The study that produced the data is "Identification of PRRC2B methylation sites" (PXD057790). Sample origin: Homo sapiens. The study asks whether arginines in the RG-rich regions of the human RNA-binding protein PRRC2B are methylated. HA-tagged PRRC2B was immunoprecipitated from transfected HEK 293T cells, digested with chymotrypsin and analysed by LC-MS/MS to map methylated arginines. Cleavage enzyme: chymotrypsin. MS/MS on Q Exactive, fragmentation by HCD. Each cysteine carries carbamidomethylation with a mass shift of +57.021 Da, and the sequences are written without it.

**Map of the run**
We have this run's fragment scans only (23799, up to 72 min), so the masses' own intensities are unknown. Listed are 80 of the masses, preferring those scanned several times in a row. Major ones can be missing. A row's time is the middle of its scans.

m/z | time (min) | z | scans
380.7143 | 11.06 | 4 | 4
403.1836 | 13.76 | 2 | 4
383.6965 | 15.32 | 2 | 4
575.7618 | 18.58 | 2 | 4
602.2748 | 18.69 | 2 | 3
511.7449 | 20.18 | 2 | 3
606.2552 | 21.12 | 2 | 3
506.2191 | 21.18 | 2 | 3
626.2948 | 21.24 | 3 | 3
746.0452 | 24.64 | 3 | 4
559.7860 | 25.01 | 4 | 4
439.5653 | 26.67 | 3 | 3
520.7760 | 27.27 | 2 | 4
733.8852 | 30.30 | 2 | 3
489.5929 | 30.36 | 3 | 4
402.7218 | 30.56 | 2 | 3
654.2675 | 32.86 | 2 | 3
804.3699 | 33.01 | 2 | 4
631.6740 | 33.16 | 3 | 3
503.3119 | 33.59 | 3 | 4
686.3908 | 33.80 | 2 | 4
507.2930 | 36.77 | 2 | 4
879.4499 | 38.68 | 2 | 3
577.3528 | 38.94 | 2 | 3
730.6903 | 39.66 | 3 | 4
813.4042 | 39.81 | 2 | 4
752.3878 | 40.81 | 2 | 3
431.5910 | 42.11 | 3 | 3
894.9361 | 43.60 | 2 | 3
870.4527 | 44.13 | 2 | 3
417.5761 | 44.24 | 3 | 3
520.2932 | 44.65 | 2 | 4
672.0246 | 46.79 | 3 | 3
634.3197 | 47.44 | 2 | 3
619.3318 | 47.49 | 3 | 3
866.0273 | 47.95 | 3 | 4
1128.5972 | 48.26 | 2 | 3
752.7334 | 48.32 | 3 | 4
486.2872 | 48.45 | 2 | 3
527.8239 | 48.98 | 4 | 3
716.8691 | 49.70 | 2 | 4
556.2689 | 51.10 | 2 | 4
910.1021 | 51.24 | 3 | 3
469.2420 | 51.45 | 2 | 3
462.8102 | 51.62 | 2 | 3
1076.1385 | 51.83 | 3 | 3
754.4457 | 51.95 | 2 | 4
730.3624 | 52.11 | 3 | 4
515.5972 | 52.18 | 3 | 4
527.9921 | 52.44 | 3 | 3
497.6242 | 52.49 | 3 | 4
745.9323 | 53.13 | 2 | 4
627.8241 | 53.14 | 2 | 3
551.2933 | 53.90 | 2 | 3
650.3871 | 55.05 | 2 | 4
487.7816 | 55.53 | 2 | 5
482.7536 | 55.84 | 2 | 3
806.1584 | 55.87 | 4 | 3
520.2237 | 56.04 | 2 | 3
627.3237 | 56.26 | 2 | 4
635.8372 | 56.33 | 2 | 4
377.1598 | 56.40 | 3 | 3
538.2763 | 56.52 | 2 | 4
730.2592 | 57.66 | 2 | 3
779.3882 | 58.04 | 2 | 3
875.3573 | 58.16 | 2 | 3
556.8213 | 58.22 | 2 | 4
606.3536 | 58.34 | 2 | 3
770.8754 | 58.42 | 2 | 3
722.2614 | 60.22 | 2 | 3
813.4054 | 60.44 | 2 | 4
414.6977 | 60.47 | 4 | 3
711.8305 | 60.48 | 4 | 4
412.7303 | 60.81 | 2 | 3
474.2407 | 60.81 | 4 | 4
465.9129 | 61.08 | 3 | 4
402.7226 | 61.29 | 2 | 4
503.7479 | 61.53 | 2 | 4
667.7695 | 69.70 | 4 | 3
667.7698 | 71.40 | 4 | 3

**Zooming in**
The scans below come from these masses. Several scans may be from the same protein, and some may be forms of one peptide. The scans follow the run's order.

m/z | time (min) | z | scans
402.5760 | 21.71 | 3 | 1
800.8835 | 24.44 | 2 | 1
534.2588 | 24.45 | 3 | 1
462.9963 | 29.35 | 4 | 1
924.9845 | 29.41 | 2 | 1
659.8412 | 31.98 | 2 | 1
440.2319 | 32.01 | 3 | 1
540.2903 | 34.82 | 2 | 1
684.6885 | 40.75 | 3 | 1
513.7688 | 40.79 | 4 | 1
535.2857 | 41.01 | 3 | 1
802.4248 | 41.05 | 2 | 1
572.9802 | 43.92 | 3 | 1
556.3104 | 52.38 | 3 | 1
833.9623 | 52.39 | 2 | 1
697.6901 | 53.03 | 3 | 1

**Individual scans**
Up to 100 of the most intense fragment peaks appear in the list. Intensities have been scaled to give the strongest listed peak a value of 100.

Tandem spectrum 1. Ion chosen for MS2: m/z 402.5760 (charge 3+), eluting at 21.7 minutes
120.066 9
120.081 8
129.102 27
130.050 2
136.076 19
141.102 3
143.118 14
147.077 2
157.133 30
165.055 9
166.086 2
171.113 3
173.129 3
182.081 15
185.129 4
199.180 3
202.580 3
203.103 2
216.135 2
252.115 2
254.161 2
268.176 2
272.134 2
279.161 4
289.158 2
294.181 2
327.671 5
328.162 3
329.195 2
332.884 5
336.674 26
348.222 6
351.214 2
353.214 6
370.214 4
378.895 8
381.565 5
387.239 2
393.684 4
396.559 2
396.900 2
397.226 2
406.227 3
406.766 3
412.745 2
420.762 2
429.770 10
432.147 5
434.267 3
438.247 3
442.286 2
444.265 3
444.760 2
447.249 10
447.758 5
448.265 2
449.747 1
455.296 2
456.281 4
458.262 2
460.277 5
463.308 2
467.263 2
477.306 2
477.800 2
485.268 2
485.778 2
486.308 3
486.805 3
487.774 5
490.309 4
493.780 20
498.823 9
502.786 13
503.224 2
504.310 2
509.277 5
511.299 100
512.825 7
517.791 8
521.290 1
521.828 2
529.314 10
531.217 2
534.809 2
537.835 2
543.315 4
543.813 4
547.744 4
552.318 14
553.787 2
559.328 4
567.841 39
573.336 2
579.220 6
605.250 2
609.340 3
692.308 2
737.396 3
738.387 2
Interpreted peaks:
y(8)²⁺ 511.299
y(9)²⁺ 567.841
a(2) 157.133
imm(Y) 136.076
y(1) 182.081
y(4) 552.318
y(8)-NH3²⁺ 502.786
y(7)²⁺ 447.249
y(9)³⁺ 378.895
b(9)²⁺ 512.825
b(2) 185.129
y(9)-NH3²⁺ 559.328
b(8)²⁺ 456.281
y(6) 737.396
y(7)-H2O²⁺ 438.247
y(5) 609.340
b(9)-NH3²⁺ 504.310
p-NH3³⁺ 396.900
Possible identities:
1) ALKRQGRTLY (0.99)

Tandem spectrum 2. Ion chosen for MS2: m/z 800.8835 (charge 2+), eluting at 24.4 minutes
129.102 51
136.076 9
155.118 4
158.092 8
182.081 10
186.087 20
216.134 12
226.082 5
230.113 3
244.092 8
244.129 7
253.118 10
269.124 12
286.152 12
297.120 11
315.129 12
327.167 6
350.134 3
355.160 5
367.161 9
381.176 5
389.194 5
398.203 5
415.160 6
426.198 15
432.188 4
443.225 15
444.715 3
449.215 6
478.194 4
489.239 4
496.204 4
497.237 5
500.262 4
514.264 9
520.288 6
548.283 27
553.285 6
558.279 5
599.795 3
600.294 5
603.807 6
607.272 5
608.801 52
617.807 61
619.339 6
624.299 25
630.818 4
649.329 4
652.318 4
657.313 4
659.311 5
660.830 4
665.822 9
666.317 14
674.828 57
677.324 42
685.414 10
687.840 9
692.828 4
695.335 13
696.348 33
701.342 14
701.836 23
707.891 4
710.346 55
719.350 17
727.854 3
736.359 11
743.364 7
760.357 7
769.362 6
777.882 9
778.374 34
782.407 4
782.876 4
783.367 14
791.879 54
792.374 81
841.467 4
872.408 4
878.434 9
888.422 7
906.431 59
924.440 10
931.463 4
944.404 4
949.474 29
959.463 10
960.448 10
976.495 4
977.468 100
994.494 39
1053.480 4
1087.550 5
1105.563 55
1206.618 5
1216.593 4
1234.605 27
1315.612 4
Interpreted peaks:
b(8) 977.468
p-NH3²⁺ 792.374
b(10)²⁺ 617.807
b(7) 906.431
b(11)²⁺ 674.828
b(12)²⁺ 710.346
b(9) 1105.563
p-H2O²⁺ 791.879
b(10)-H2O²⁺ 608.801
b(5) 677.324
b(6) 778.374
a(8) 949.474
b(4) 548.283
b(10) 1234.605
y(5) 624.299
b(12)-NH3²⁺ 701.836
int. NA 186.087
int. AKEN 443.225
b(12)-H2O²⁺ 701.342
b(11)-NH3²⁺ 666.317
y(6) 695.335
b(2)-NH3 269.124
int. ENA 315.129
b(2) 286.152
y(12)²⁺ 736.359
int. ENA-H2O 297.120
y(2) 253.118
y(8) 924.440
b(8)-H2O 959.463
b(8)-NH3 960.448
y(1) 182.081
imm(Y) 136.076
y(3) 367.161
a(7) 878.434
b(11)-H2O²⁺ 665.822
int. NA-CO 158.092
int. EN 244.092
b(6)-H2O 760.357
b(7)-H2O 888.422
b(3) 449.215
a(4) 520.288
b(9)²⁺ 553.285
b(5)-H2O 659.311
int. EN-H2O 226.082
b(9)-H2O 1087.550
a(10) 1206.618
y(5)-NH3 607.272
b(6)-NH3²⁺ 381.176
y(9) 1053.480
b(10)-H2O 1216.593
y(4) 496.204
b(3)-NH3 432.188
y(4)-H2O 478.194
y(11) 1315.612
a(5) 649.329
b(8)²⁺ 489.239
y(12)-NH3²⁺ 727.854
b(7)-H2O²⁺ 444.715
y(3)-NH3 350.134
int. TQ 230.113
Possible identities:
1) ERYVETQAKENAY (0.99)

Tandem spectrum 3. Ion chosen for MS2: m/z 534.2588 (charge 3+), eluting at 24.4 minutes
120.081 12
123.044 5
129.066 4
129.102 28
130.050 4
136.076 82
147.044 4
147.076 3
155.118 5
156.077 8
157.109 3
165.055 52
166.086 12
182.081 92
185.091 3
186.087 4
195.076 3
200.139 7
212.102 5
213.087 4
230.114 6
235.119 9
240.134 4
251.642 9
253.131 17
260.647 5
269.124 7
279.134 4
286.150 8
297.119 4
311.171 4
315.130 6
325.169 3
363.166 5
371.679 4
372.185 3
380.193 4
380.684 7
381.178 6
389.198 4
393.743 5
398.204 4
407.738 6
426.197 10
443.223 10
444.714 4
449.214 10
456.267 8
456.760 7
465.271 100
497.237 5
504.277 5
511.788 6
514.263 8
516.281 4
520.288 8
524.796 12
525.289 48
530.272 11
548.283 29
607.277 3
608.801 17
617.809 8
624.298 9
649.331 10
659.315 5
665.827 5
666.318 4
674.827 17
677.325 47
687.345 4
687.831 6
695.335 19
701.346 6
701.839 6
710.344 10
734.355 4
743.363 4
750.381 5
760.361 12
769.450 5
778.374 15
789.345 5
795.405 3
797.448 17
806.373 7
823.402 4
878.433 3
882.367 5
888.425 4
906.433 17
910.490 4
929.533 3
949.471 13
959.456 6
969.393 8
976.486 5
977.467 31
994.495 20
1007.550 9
The same neutral mass as scan 2, at another charge and at about the same time. The peaks in common include scan 2's b(7), b(8), b(10)²⁺, b(11)²⁺, b(12)²⁺, y(1), y(5) and y(6).
Interpreted peaks:
y(1) 182.081
imm(Y) 136.076
b(5) 677.325
b(8) 977.467
b(4) 548.283
y(6) 695.335
b(7) 906.433
b(11)²⁺ 674.827
b(10)-H2O²⁺ 608.801
b(6) 778.374
a(8) 949.471
b(6)-H2O 760.361
b(4)-H2O 530.272
b(12)²⁺ 710.344
int. AKEN 443.223
b(3) 449.214
a(5) 649.331
y(5) 624.298
b(2) 286.150
a(4) 520.288
b(10)²⁺ 617.809
b(2)-NH3 269.124
int. AK 200.139
b(6)-H2O²⁺ 380.684
y(7)-NH3 806.373
int. TQ 230.114
b(8)-H2O 959.456
int. ENA 315.130
b(12)-NH3²⁺ 701.839
b(6)-NH3²⁺ 381.178
b(12)-H2O²⁺ 701.346
a(6) 750.381
b(11)-H2O²⁺ 665.827
b(5)-H2O 659.315
int. TQ-H2O 212.102
b(11)-NH3²⁺ 666.318
b(7)-H2O²⁺ 444.714
y(7) 823.402
int. ENA-H2O 297.119
int. NA 186.087
b(7)-H2O 888.425
a(7) 878.433
int. KEN 372.185
y(5)-NH3 607.277
Possible identities:
1) ERYVETQAKENAY (0.99)

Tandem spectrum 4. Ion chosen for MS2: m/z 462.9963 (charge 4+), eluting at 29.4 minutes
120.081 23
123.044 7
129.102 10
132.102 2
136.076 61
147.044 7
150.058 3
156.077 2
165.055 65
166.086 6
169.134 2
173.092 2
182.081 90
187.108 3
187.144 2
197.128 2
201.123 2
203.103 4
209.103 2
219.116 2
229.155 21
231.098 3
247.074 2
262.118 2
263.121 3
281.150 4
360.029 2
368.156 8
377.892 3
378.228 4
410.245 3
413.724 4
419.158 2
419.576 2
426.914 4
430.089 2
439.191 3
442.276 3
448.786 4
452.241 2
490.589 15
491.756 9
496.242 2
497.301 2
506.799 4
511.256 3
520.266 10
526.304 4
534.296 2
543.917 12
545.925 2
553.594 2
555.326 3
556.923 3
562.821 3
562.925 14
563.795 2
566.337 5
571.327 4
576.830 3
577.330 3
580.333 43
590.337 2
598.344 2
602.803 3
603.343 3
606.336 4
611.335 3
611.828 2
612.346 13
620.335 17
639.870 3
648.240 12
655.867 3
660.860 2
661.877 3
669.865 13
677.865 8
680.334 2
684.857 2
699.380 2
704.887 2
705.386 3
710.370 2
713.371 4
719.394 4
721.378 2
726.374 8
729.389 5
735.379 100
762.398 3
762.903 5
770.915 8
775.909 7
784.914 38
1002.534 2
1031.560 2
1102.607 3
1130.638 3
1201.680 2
Interpreted peaks:
b(13)²⁺ 735.379
y(1) 182.081
imm(Y) 136.076
b(14)²⁺ 784.914
b(13)³⁺ 490.589
b(11)²⁺ 612.346
b(12)²⁺ 677.865
b(3) 368.156
b(13)-H2O²⁺ 726.374
b(14)-H2O²⁺ 775.909
b(9)²⁺ 526.304
a(2) 203.103
y(2) 281.150
b(4) 439.191
b(2) 231.098
b(11)-H2O²⁺ 603.343
b(10)²⁺+i 577.330
b(10)²⁺ 576.830
int. MD 247.074
y(10)²⁺ 563.795
int. TA 173.092
int. TV 201.123
int. HA 209.103
int. TAMD 419.158
Possible identities:
1) TEHAKRKTVTAMDVVY (0.99)

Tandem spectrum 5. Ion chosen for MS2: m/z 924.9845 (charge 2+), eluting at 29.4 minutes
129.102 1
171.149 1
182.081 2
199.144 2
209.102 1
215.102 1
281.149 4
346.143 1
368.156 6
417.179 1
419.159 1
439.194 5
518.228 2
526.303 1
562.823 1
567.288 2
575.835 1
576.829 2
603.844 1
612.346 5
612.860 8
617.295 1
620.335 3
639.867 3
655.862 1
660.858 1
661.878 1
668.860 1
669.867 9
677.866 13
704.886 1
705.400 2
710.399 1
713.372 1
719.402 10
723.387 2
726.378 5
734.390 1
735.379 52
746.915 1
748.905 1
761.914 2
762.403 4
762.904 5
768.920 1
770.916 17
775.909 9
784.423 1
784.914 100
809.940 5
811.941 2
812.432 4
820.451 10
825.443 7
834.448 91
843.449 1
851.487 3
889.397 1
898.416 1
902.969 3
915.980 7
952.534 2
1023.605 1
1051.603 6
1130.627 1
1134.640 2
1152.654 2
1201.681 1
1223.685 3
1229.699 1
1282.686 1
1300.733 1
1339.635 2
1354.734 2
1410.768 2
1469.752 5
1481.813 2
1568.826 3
Same neutral mass as scan 4, in a different charge state and at about the same time. Shared peaks include scan 4's b(9)²⁺, b(10)²⁺, b(11)²⁺, b(12)²⁺, b(13)²⁺, b(14)²⁺, y(1) and y(2).
Interpreted peaks:
b(14)²⁺ 784.914
b(15)²⁺ 834.448
b(13)²⁺ 735.379
b(12)²⁺ 677.866
b(14)-H2O²⁺ 775.909
b(15)-H2O²⁺ 825.443
p-H2O²⁺ 915.980
b(3) 368.156
b(9) 1051.603
b(11)²⁺ 612.346
y(14)²⁺ 809.940
b(4) 439.194
b(13)-H2O²⁺ 726.378
b(13) 1469.752
y(2) 281.149
b(14) 1568.826
b(7) 851.487
b(11) 1223.685
b(12) 1354.734
b(10)²⁺ 576.829
int. VV 199.144
b(8) 952.534
b(5) 567.288
b(10)-H2O 1134.640
y(1) 182.081
y(12) 1410.768
y(13) 1481.813
b(10) 1152.654
b(6) 723.387
a(9) 1023.605
int. MDV 346.143
int. AMDV 417.179
b(12)-H2O²⁺ 668.860
int. HA 209.102
int. VV-CO 171.149
y(11) 1282.686
int. DV 215.102
int. TAMD 419.159
b(9)²⁺ 526.303
Possible identities:
1) TEHAKRKTVTAMDVVY (0.99)

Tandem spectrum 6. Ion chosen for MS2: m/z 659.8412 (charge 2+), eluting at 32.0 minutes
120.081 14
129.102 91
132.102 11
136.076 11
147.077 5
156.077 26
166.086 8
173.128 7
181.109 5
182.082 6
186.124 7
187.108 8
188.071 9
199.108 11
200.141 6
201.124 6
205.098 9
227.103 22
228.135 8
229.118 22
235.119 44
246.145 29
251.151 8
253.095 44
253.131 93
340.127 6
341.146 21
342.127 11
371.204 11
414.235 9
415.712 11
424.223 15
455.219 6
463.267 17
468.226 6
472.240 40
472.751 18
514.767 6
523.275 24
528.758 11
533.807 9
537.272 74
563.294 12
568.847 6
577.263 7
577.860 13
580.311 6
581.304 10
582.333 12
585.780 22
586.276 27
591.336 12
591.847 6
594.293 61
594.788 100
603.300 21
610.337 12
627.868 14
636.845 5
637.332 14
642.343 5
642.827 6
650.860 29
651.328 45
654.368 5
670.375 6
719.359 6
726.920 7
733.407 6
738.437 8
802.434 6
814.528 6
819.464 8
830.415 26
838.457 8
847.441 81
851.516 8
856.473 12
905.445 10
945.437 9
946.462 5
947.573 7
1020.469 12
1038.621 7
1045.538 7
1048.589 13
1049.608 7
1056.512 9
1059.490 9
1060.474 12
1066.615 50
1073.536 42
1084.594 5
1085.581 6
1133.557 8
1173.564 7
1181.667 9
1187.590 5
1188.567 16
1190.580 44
Interpreted peaks:
b(7) 847.441
b(9)²⁺ 537.272
b(10)²⁺ 594.293
p-NH3²⁺ 651.328
y(10) 1190.580
b(9) 1073.536
y(4) 472.240
y(2) 246.145
b(7)-NH3 830.415
b(10)-NH3²⁺ 585.780
y(2)-NH3 229.118
int. NPE 341.146
b(8)²⁺ 472.751
b(7)²⁺ 424.223
y(8) 1020.469
b(9)-NH3²⁺ 528.758
imm(Y) 136.076
y(1) 132.102
b(7)-NH3²⁺ 415.712
y(7) 905.445
b(4) 414.235
b(9)-NH3 1056.512
y(2)-H2O 228.135
y(9) 1133.557
b(2) 186.124
a(9) 1045.538
y(10)-NH3 1173.564
b(10) 1187.590
Possible identities:
1) KGIDRYNPENL (0.99)

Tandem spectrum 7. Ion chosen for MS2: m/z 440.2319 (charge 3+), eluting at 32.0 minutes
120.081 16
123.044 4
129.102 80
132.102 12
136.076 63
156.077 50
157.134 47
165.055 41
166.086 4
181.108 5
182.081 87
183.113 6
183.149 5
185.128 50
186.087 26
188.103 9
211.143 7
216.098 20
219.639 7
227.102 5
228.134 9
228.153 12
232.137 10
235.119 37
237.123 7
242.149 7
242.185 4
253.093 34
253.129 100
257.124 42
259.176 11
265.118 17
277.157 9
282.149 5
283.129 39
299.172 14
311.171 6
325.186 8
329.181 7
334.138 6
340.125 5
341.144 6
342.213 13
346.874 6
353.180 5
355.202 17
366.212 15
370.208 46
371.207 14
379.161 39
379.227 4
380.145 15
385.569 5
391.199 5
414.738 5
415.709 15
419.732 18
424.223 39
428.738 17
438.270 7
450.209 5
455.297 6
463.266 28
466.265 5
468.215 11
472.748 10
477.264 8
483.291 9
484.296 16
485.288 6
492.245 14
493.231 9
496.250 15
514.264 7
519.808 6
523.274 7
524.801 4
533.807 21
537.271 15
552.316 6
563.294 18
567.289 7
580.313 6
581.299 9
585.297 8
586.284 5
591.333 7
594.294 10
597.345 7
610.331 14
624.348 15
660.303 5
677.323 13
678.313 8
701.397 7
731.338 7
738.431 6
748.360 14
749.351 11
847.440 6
The same neutral mass as scan 6, in a different charge state and at about the same time. Shared peaks include that scan's b(7), b(7)²⁺, b(8)²⁺, b(9)²⁺, b(10)²⁺ and y(1).
Interpreted peaks:
imm(Y) 136.076
b(7)²⁺ 424.223
b(9)²⁺ 537.271
b(7)-NH3²⁺ 415.709
y(1) 132.102
y(6) 749.351
b(10)²⁺ 594.294
b(8)²⁺ 472.748
b(5)-NH3²⁺ 277.157
y(2)-H2O 228.134
b(10)-H2O²⁺ 585.297
y(9)²⁺ 567.289
y(6)-H2O 731.338
b(7) 847.440
b(5)-H2O 552.316
y(5) 586.284
Possible identities:
1) KGIDRYNPENL (0.90)

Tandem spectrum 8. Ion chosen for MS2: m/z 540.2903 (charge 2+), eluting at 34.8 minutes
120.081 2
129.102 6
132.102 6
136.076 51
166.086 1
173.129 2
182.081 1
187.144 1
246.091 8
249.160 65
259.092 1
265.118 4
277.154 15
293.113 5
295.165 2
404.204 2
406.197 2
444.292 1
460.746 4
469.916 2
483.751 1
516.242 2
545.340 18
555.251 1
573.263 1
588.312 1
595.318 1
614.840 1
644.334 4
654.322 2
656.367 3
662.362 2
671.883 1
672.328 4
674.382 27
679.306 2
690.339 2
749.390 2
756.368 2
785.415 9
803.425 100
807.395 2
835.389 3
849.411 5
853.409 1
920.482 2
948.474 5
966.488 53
Interpreted peaks:
y(7) 803.425
a(2) 249.160
y(8) 966.488
imm(Y) 136.076
y(6) 674.382
y(5) 545.340
b(2) 277.154
y(7)-H2O 785.415
y(1) 132.102
int. YE 293.113
b(8) 948.474
b(7) 849.411
int. YE-CO 265.118
y(6)-H2O 656.367
a(8) 920.482
int. EETR 516.242
b(3) 406.197
y(4) 444.292
y(8)²⁺ 483.751
int. EE 259.092
Possible identities:
1) IYEETRGVL (0.99)

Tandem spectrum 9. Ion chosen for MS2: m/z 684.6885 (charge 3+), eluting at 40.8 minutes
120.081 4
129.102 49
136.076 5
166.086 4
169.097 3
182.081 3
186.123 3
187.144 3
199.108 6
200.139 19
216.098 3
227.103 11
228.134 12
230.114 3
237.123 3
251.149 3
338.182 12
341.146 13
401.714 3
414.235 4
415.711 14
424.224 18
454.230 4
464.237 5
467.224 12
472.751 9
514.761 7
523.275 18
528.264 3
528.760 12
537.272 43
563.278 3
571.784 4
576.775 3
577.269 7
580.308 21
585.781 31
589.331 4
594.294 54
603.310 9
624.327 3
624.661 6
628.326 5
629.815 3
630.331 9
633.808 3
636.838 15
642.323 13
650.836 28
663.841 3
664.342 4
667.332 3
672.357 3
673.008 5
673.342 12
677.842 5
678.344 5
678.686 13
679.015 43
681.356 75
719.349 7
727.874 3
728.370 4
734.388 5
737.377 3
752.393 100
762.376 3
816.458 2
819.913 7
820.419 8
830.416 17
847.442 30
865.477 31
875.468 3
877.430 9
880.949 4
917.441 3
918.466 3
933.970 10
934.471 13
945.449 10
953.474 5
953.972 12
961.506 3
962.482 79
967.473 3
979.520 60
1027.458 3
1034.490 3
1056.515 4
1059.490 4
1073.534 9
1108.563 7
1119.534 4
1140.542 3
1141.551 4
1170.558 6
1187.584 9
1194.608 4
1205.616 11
Relative to scan 7, the neutral mass is about 733.37 Da heavier. Recurring here: scan 7's b(7), b(7)²⁺, b(8)²⁺, b(9)²⁺ and b(10)²⁺. Shifted by that mass, divided by the ion's charge: scan 7's y(1) to 865.477 (y(7) here), y(9)²⁺ to 933.970 (y(15)²⁺ here).
Interpreted peaks:
y(6) 752.393
y(16)²⁺ 962.482
y(5) 681.356
y(8) 979.520
b(10)²⁺ 594.294
p-NH3³⁺ 679.015
b(9)²⁺ 537.272
y(7) 865.477
b(10)-NH3²⁺ 585.781
b(7) 847.442
b(11)²⁺ 650.836
y(4) 580.308
int. NL-CO 200.139
b(7)²⁺ 424.224
b(7)-NH3 830.416
b(7)-NH3²⁺ 415.711
int. NPE 341.146
y(15)²⁺+i 934.471
p-H2O³⁺ 678.686
b(11)-NH3²⁺ 642.323
y(16)-NH3²⁺ 953.972
int. NL 228.134
b(9)-NH3²⁺ 528.760
y(2) 338.182
y(3) 467.224
int. PE 227.103
y(10) 1205.616
y(15)²⁺ 933.970
b(9) 1073.534
b(10) 1187.584
y(14)²⁺ 877.430
b(8)²⁺ 472.751
y(10)²⁺ 603.310
y(13)²⁺+i 820.419
y(13)²⁺ 819.913
y(9) 1108.563
b(4)-NH3²⁺ 199.108
b(10)-NH3 1170.558
b(12)-NH3²⁺+i 678.344
y(16)-H2O²⁺ 953.474
b(12)-NH3²⁺ 677.842
imm(Y) 136.076
b(8)-NH3²⁺ 464.237
y(6)-H2O 734.388
b(4) 414.235
b(13)-NH3²⁺ 728.370
int. PENL 454.230
b(9)-NH3 1056.515
y(1) 182.081
b(2) 186.123
b(13)-H2O²⁺ 727.874
b(2)-NH3 169.097
y(8)-H2O 961.506
y(4)-NH3 563.278
b(9)-H2O²⁺ 528.264
Possible identities:
1) KGIDRYNPENLATLERY (0.99)

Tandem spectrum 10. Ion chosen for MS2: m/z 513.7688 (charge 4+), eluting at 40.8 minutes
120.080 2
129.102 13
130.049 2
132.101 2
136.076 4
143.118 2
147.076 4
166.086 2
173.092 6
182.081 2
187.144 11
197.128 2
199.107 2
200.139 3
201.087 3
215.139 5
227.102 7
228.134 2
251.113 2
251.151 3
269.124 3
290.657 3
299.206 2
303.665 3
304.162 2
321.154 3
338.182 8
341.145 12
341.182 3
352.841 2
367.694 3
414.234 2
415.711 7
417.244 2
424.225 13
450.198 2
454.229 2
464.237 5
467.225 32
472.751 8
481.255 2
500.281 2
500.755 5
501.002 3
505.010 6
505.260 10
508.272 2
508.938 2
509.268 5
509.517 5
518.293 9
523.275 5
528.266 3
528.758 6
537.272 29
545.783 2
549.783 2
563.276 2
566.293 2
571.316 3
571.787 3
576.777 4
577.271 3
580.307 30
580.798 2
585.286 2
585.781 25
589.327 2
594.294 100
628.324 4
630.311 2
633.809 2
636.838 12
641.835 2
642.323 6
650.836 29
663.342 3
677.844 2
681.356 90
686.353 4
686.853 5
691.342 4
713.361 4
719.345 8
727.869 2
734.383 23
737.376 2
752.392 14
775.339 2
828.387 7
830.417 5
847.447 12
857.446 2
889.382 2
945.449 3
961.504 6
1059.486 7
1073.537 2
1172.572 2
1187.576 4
The same neutral mass as scan 9, at another charge and at about the same time. Shared peaks include scan 9's b(10)²⁺, b(11)²⁺, y(1), y(2), y(3), y(4), y(5) and y(6).
Interpreted peaks:
b(10)²⁺ 594.294
y(5) 681.356
y(3) 467.225
y(4) 580.307
b(11)²⁺ 650.836
b(9)²⁺ 537.272
b(10)-NH3²⁺ 585.781
y(6)-H2O 734.383
y(6) 752.392
b(7)²⁺ 424.225
int. NPE 341.145
b(7) 847.447
int. TL-CO 187.144
y(2) 338.182
b(8)²⁺ 472.751
b(7)-NH3²⁺ 415.711
int. PE 227.102
int. AT 173.092
b(11)-NH3²⁺ 642.323
b(9)-NH3²⁺ 528.758
y(8)-H2O 961.504
p-H2O⁴⁺ 509.268
b(7)-NH3 830.417
b(8)-NH3²⁺ 464.237
b(12)²⁺+i 686.853
int. TL 215.139
p-NH3⁴⁺ 509.517
b(12)²⁺ 686.353
b(10) 1187.576
imm(Y) 136.076
y(5)-H2O 663.342
b(9)-H2O²⁺ 528.266
y(4)²⁺ 290.657
y(5)²⁺ 341.182
y(6)-H2O²⁺ 367.694
int. NL-CO 200.139
y(2)-NH3 321.154
b(9) 1073.537
y(3)-NH3 450.198
b(4)-NH3²⁺ 199.107
y(14)³⁺ 585.286
int. TLER 500.281
y(1) 182.081
b(12)-NH3²⁺ 677.844
b(13)-H2O²⁺ 727.869
y(8)-H2O²⁺ 481.255
y(9)-H2O²⁺ 545.783
b(11)-H2O²⁺ 641.835
y(4)-NH3 563.276
int. PENL 454.229
b(4) 414.234
int. TL-H2O 197.128
b(3) 299.206
int. NL 228.134
Possible identities:
1) KGIDRYNPENLATLERY (0.99)

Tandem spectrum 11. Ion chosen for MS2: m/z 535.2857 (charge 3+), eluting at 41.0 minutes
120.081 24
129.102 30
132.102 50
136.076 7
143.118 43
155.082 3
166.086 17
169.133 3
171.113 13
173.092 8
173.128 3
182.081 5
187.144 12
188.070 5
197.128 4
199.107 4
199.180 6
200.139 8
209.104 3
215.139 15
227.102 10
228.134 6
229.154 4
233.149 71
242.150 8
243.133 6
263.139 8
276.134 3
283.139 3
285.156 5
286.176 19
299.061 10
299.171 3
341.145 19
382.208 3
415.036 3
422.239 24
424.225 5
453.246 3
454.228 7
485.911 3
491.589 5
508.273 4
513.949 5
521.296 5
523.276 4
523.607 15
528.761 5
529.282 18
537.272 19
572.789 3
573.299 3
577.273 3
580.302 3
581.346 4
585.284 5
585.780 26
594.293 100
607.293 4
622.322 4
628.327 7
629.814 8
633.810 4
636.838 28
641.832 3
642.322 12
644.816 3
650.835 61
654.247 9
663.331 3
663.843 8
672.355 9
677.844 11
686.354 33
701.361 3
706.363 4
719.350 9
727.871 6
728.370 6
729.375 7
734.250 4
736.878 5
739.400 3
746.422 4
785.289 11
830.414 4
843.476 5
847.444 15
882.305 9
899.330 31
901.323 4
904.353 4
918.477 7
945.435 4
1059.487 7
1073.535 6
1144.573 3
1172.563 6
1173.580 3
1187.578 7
Compared with scan 7, the neutral mass is about 285.16 Da heavier. Recurring here: scan 7's b(7), b(7)²⁺, b(9)²⁺, b(10)²⁺ and y(1).
Interpreted peaks:
b(10)²⁺ 594.293
y(2) 233.149
b(11)²⁺ 650.835
y(1) 132.102
int. GI-CO 143.118
b(12)²⁺ 686.354
b(10)-NH3²⁺ 585.780
b(9)²⁺ 537.272
y(3)-H2O 286.176
int. NPE 341.145
p-H2O³⁺ 529.282
y(2)-H2O 215.139
b(7) 847.444
int. GI 171.113
b(11)-NH3²⁺ 642.322
b(12)-NH3²⁺ 677.844
int. PE 227.102
int. AT 173.092
int. NL-CO 200.139
b(10) 1187.578
imm(Y) 136.076
int. PENL 454.228
y(13)-H2O²⁺ 729.375
b(13)-NH3²⁺ 728.370
b(13)-H2O²⁺ 727.871
b(9) 1073.535
int. NL 228.134
b(13)²⁺ 736.878
b(7)²⁺ 424.225
b(9)-NH3²⁺ 528.761
b(10)-H2O²⁺ 585.284
b(4)-NH3²⁺ 199.107
b(7)-NH3 830.414
y(7)-H2O 739.400
int. NLA 299.171
int. AT-H2O 155.082
y(11)-NH3²⁺ 644.816
b(11)-H2O²⁺ 641.832
y(10)-NH3 1173.580
Possible identities:
1) KGIDRYNPENLATL (0.90)

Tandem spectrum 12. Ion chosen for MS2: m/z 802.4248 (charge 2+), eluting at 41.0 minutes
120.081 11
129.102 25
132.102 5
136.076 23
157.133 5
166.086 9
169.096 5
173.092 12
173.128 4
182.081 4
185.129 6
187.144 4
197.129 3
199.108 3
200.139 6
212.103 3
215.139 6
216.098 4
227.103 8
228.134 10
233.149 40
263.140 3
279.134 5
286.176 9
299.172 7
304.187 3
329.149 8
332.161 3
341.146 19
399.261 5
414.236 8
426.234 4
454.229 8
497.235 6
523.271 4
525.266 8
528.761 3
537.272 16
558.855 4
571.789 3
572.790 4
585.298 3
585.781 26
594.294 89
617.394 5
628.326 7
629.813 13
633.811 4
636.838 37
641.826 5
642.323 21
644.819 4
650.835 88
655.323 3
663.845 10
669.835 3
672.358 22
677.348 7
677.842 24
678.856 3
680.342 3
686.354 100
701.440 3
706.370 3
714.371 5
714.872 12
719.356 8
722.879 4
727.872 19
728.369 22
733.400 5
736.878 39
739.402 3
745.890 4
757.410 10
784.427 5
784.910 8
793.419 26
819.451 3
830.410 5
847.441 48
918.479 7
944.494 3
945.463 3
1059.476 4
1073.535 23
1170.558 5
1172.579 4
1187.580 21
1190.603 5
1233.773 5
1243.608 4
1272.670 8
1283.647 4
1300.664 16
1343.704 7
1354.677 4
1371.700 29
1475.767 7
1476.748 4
The same neutral mass as scan 11, at another charge and at about the same time. Recurring here: that scan's b(9)²⁺, b(10), b(10)²⁺, b(11)²⁺, b(12)²⁺, b(13)²⁺, y(1) and y(2).
Interpreted peaks:
b(12)²⁺ 686.354
b(10)²⁺ 594.294
b(11)²⁺ 650.835
b(7) 847.441
y(2) 233.149
b(13)²⁺ 736.878
b(12) 1371.700
p-H2O²⁺ 793.419
b(10)-NH3²⁺ 585.781
b(12)-NH3²⁺ 677.842
imm(Y) 136.076
b(9) 1073.535
b(13)-NH3²⁺ 728.369
b(10) 1187.580
b(11)-NH3²⁺ 642.323
b(13)-H2O²⁺ 727.872
int. NPE 341.146
b(9)²⁺ 537.272
b(11) 1300.664
int. AT 173.092
y(7) 757.410
int. NL 228.134
y(3)-H2O 286.176
int. PENL 454.229
a(11) 1272.670
int. PE 227.103
b(4) 414.236
int. PENLA 525.266
b(12)-H2O²⁺ 677.348
a(12) 1343.704
int. NLA 299.172
int. LA 185.129
y(2)-H2O 215.139
int. NL-CO 200.139
b(7)-NH3 830.410
b(6) 733.400
y(1) 132.102
b(11)-H2O²⁺ 641.826
b(10)-NH3 1170.558
b(2)-NH3 169.096
int. LA-CO 157.133
y(4)-H2O 399.261
b(12)-NH3 1354.677
b(11)-NH3 1283.647
int. PE-CO 199.108
b(9)-NH3²⁺ 528.761
b(8) 944.494
y(3) 304.187
a(7) 819.451
int. NP 212.103
y(7)-H2O 739.402
Possible identities:
1) KGIDRYNPENLATL (0.99)

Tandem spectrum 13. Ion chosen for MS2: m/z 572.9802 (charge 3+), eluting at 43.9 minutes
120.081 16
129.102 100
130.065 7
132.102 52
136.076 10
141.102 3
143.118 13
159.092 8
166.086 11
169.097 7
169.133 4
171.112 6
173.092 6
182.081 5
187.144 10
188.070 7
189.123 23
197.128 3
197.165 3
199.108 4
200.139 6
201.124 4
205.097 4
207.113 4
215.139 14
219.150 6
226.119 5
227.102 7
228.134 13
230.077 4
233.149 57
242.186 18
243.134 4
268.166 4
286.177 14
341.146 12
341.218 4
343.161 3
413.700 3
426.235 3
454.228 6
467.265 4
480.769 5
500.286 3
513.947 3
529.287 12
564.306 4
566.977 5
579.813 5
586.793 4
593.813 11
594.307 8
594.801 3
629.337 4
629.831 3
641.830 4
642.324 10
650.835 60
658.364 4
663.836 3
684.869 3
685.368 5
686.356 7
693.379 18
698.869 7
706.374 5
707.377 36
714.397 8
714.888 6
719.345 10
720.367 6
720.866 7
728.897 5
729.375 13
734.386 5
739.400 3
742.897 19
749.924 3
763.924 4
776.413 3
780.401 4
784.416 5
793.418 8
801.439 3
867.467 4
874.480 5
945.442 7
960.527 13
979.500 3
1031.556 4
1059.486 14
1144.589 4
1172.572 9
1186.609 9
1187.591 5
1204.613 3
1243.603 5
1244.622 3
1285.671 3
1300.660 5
Compared with scan 11, this peptide measures about 113.08 Da heavier. Shared peaks include scan 11's y(1) and y(2). Shifted by that mass, divided by the ion's charge: scan 11's b(7) to 960.527 (b(8) here), b(7)²⁺ to 480.769 (b(8)²⁺ here), b(9) to 1186.609 (b(10) here), b(9)²⁺ to 593.813 (b(10)²⁺ here), b(10) to 1300.660 (b(11) here).
Interpreted peaks:
b(11)²⁺ 650.835
y(2) 233.149
y(1) 132.102
b(12)²⁺ 707.377
b(13)²⁺ 742.897
b(2) 242.186
y(2)-H2O 215.139
y(3)-H2O 286.177
int. NL 228.134
b(8) 960.527
int. GI-CO 143.118
y(13)-H2O²⁺ 729.375
int. NPE 341.146
b(9)²⁺ 529.287
b(10)²⁺ 593.813
imm(Y) 136.076
b(11)-NH3²⁺ 642.324
b(10) 1186.609
b(14)²⁺ 793.418
b(12)-NH3²⁺ 698.869
int. PE 227.102
int. PENL 454.228
int. AT 173.092
int. NL-CO 200.139
int. GI 171.112
p-H2O³⁺ 566.977
b(8)²⁺ 480.769
b(13)-NH3²⁺ 734.386
b(14)-H2O²⁺ 784.416
b(11) 1300.660
int. PE-CO 199.108
b(11)-H2O²⁺ 641.830
y(7)-H2O 739.400
b(3)-H2O²⁺ 141.102
Possible identities:
1) LKGIDRYNPENLATL (0.98)

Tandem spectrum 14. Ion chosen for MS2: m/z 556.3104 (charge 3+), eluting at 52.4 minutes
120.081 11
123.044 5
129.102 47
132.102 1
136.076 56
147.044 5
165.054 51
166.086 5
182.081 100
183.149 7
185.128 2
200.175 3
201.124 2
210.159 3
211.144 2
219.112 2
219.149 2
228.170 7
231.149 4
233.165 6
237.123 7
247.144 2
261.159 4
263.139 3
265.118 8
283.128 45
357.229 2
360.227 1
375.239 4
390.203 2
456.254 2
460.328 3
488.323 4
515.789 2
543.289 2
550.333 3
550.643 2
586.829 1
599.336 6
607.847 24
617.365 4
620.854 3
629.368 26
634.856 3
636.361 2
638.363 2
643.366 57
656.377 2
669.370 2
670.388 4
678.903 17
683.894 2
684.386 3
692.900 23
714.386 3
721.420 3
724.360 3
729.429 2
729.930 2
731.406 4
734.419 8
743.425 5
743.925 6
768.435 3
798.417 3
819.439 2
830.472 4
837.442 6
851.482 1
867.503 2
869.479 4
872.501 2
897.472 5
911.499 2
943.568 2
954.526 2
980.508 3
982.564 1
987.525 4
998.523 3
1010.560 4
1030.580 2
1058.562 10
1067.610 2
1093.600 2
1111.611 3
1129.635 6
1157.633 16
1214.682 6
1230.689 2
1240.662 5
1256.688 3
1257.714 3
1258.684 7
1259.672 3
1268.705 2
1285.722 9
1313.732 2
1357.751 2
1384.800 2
Interpreted peaks:
y(1) 182.081
b(11)²⁺ 643.366
imm(Y) 136.076
y(2) 283.128
b(10)²⁺ 607.847
b(12)²⁺ 692.900
imm(F) 120.081
b(11) 1285.722
b(13)-H2O²⁺ 734.419
y(2)-H2O 265.118
b(2) 228.170
y(7) 837.442
int. FL-CO 233.165
b(10) 1214.682
b(13)²⁺+i 743.925
b(10)-NH3²⁺ 599.336
b(13)²⁺ 743.425
int. FL 261.159
b(6) 731.406
b(4) 488.323
b(5) 617.365
b(7) 830.472
b(3) 375.239
y(6) 724.360
b(11)-NH3²⁺ 634.856
b(9)²⁺ 550.333
b(2)-H2O 210.159
a(2) 200.175
a(4) 460.328
b(6)-NH3 714.386
b(12)-NH3²⁺ 684.386
int. VT 201.124
int. VF 247.144
b(3)-H2O 357.229
b(2)-NH3 211.144
b(12) 1384.800
int. FLE 390.203
int. VF-CO 219.149
int. IRDA 456.254
b(12)-H2O²⁺ 683.894
b(11)-NH3 1268.705
y(7)-H2O 819.439
b(8) 943.568
int. VFL 360.227
Possible identities:
1) KVFLENVIRDAVTY (0.99)

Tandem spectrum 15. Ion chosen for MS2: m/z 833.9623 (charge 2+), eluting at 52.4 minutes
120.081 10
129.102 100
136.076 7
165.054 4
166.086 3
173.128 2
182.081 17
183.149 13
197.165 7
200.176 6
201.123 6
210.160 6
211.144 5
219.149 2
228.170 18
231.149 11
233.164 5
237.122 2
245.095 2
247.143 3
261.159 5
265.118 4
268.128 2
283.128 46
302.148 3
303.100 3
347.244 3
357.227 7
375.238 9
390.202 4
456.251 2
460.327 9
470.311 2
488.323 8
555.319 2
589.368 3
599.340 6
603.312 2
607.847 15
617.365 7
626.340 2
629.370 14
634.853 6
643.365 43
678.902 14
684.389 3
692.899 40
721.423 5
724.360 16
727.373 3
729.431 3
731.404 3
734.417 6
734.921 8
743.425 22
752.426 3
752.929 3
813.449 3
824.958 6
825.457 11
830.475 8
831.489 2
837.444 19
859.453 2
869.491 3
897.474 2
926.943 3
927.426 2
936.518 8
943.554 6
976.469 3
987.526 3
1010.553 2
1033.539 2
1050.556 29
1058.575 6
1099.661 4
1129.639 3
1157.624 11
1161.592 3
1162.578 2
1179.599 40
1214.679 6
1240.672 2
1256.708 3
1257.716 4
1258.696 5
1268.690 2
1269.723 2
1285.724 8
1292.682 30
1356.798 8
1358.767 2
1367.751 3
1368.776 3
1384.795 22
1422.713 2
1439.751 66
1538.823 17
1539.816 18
The same neutral mass as scan 14, in a different charge state and at about the same time. The peaks in common include that scan's b(11)²⁺, b(12), b(12)²⁺, b(13)²⁺, y(1), y(2), y(6) and y(7).
Interpreted peaks:
y(12) 1439.751
y(2) 283.128
b(11)²⁺ 643.365
y(10) 1179.599
b(12)²⁺ 692.899
y(11) 1292.682
y(9) 1050.556
b(12) 1384.795
b(13)²⁺ 743.425
y(7) 837.444
y(13)+i 1539.816
b(2) 228.170
y(13) 1538.823
y(1) 182.081
y(6) 724.360
b(10)²⁺ 607.847
p-H2O²⁺+i 825.457
imm(F) 120.081
b(3) 375.238
a(4) 460.327
b(13)-H2O²⁺+i 734.921
y(8) 936.518
b(11) 1285.724
b(7) 830.475
a(12) 1356.798
b(4) 488.323
b(5) 617.365
b(3)-H2O 357.227
imm(Y) 136.076
a(2) 200.176
b(13)-H2O²⁺ 734.417
b(10)-NH3²⁺ 599.340
b(8) 943.554
p-H2O²⁺ 824.958
b(11)-NH3²⁺ 634.853
b(2)-H2O 210.160
b(10) 1214.679
int. VT 201.123
int. FL 261.159
int. FL-CO 233.164
b(2)-NH3 211.144
y(2)-H2O 265.118
b(9) 1099.661
int. FLE 390.202
b(12)-NH3²⁺ 684.389
a(3) 347.244
y(10)-H2O 1161.592
int. VF 247.143
a(5) 589.368
b(6) 731.404
b(7)-NH3 813.449
y(10)-NH3 1162.578
int. VF-CO 219.149
y(9)-NH3 1033.539
b(4)-H2O 470.311
int. VT-CO 173.128
b(11)-NH3 1268.690
y(12)-NH3 1422.713
Possible identities:
1) KVFLENVIRDAVTY (0.99)

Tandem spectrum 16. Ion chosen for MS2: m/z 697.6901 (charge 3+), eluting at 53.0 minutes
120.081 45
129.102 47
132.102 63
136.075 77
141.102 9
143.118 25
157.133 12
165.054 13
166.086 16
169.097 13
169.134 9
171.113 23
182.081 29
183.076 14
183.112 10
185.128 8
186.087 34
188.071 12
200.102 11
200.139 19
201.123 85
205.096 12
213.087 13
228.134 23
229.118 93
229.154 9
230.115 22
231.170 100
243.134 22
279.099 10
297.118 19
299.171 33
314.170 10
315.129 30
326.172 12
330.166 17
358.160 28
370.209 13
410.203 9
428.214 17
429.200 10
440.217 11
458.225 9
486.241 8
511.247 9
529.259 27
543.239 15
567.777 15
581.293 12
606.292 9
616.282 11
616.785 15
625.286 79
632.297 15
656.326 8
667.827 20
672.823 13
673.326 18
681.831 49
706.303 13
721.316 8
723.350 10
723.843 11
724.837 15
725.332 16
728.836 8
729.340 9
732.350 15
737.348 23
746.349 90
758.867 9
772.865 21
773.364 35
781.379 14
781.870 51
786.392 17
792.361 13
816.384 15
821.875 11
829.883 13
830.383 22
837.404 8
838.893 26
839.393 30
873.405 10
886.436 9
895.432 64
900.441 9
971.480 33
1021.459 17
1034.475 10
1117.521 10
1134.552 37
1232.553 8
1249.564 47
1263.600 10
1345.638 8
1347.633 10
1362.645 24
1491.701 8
Interpreted peaks:
y(2) 231.170
b(2) 229.118
b(13)²⁺ 746.349
a(2) 201.123
b(11)²⁺ 625.286
imm(Y) 136.075
b(16)²⁺ 895.432
y(1) 132.102
b(14)²⁺ 781.870
b(12)²⁺ 681.831
b(11) 1249.564
b(10) 1134.552
b(14)-NH3²⁺ 773.364
int. NA 186.087
b(9) 971.480
int. ANL 299.171
int. ENA 315.129
b(15)²⁺+i 839.393
int. DLE 358.160
b(5) 529.259
b(15)²⁺ 838.893
int. AV-CO 143.118
b(12) 1362.645
b(13)-H2O²⁺ 737.348
int. AV 171.113
int. NL 228.134
int. LE 243.134
b(15)-NH3²⁺ 830.383
int. TQ 230.115
b(14)-H2O²⁺ 772.865
int. ENA-H2O 297.118
int. AK 200.139
b(12)-NH3²⁺ 673.326
b(7) 786.392
int. LEAN 428.214
b(3) 330.166
b(11)-H2O²⁺+i 616.785
b(10)²⁺ 567.777
int. ANLA 370.209
b(12)-H2O²⁺ 672.823
b(15)-H2O²⁺ 829.883
int. LA-CO 157.133
b(11)-H2O²⁺ 616.282
b(4)-H2O 440.217
int. QA 200.102
b(10)-NH3 1117.521
int. DLEA 429.200
int. LEA 314.170
int. YD 279.099
b(8) 900.441
b(4) 458.225
b(5)-H2O 511.247
b(16)-H2O²⁺ 886.436
b(13) 1491.701
int. LA 185.128
b(11)-NH3 1232.553
b(12)-NH3 1345.638
b(9)²⁺ 486.241
Possible identities:
1) VETQAKENAYDLEANLAVL (0.99)

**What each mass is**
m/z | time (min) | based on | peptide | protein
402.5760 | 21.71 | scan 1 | ALKRQGRTLY | H4C1
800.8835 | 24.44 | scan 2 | ERYVETQAKENAY | EIF3K
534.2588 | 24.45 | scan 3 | ERYVETQAKENAY | EIF3K
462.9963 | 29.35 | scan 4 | TEHAKRKTVTAMDVVY | H4C1
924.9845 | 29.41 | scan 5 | TEHAKRKTVTAMDVVY | H4C1
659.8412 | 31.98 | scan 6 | KGIDRYNPENL | EIF3K
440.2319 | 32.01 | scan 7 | KGIDRYNPENL | EIF3K
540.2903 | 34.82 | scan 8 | IYEETRGVL | H4C1
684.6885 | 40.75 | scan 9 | KGIDRYNPENLATLERY | EIF3K
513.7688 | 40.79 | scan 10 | KGIDRYNPENLATLERY | EIF3K
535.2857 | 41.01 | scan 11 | KGIDRYNPENLATL | EIF3K
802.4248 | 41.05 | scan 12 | KGIDRYNPENLATL | EIF3K
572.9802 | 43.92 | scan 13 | LKGIDRYNPENLATL | EIF3K
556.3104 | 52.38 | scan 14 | KVFLENVIRDAVTY | H4C1
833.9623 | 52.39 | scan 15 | KVFLENVIRDAVTY | H4C1
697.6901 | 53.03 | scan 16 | VETQAKENAYDLEANLAVL | EIF3K

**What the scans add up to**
- Scans 1, 4, 5, 8, 14 and 15: 4 peptides of Histone H4 (H4C1, P62805). These scans cover residues 51-99 of its 103 residues.
- Scans 2, 3, 6, 7, 9, 10, 11, 12, 13 and 16: 6 peptides of Eukaryotic translation initiation factor 3 subunit K (EIF3K, Q9UBQ5). These scans cover residues 15-51 of its 218 residues.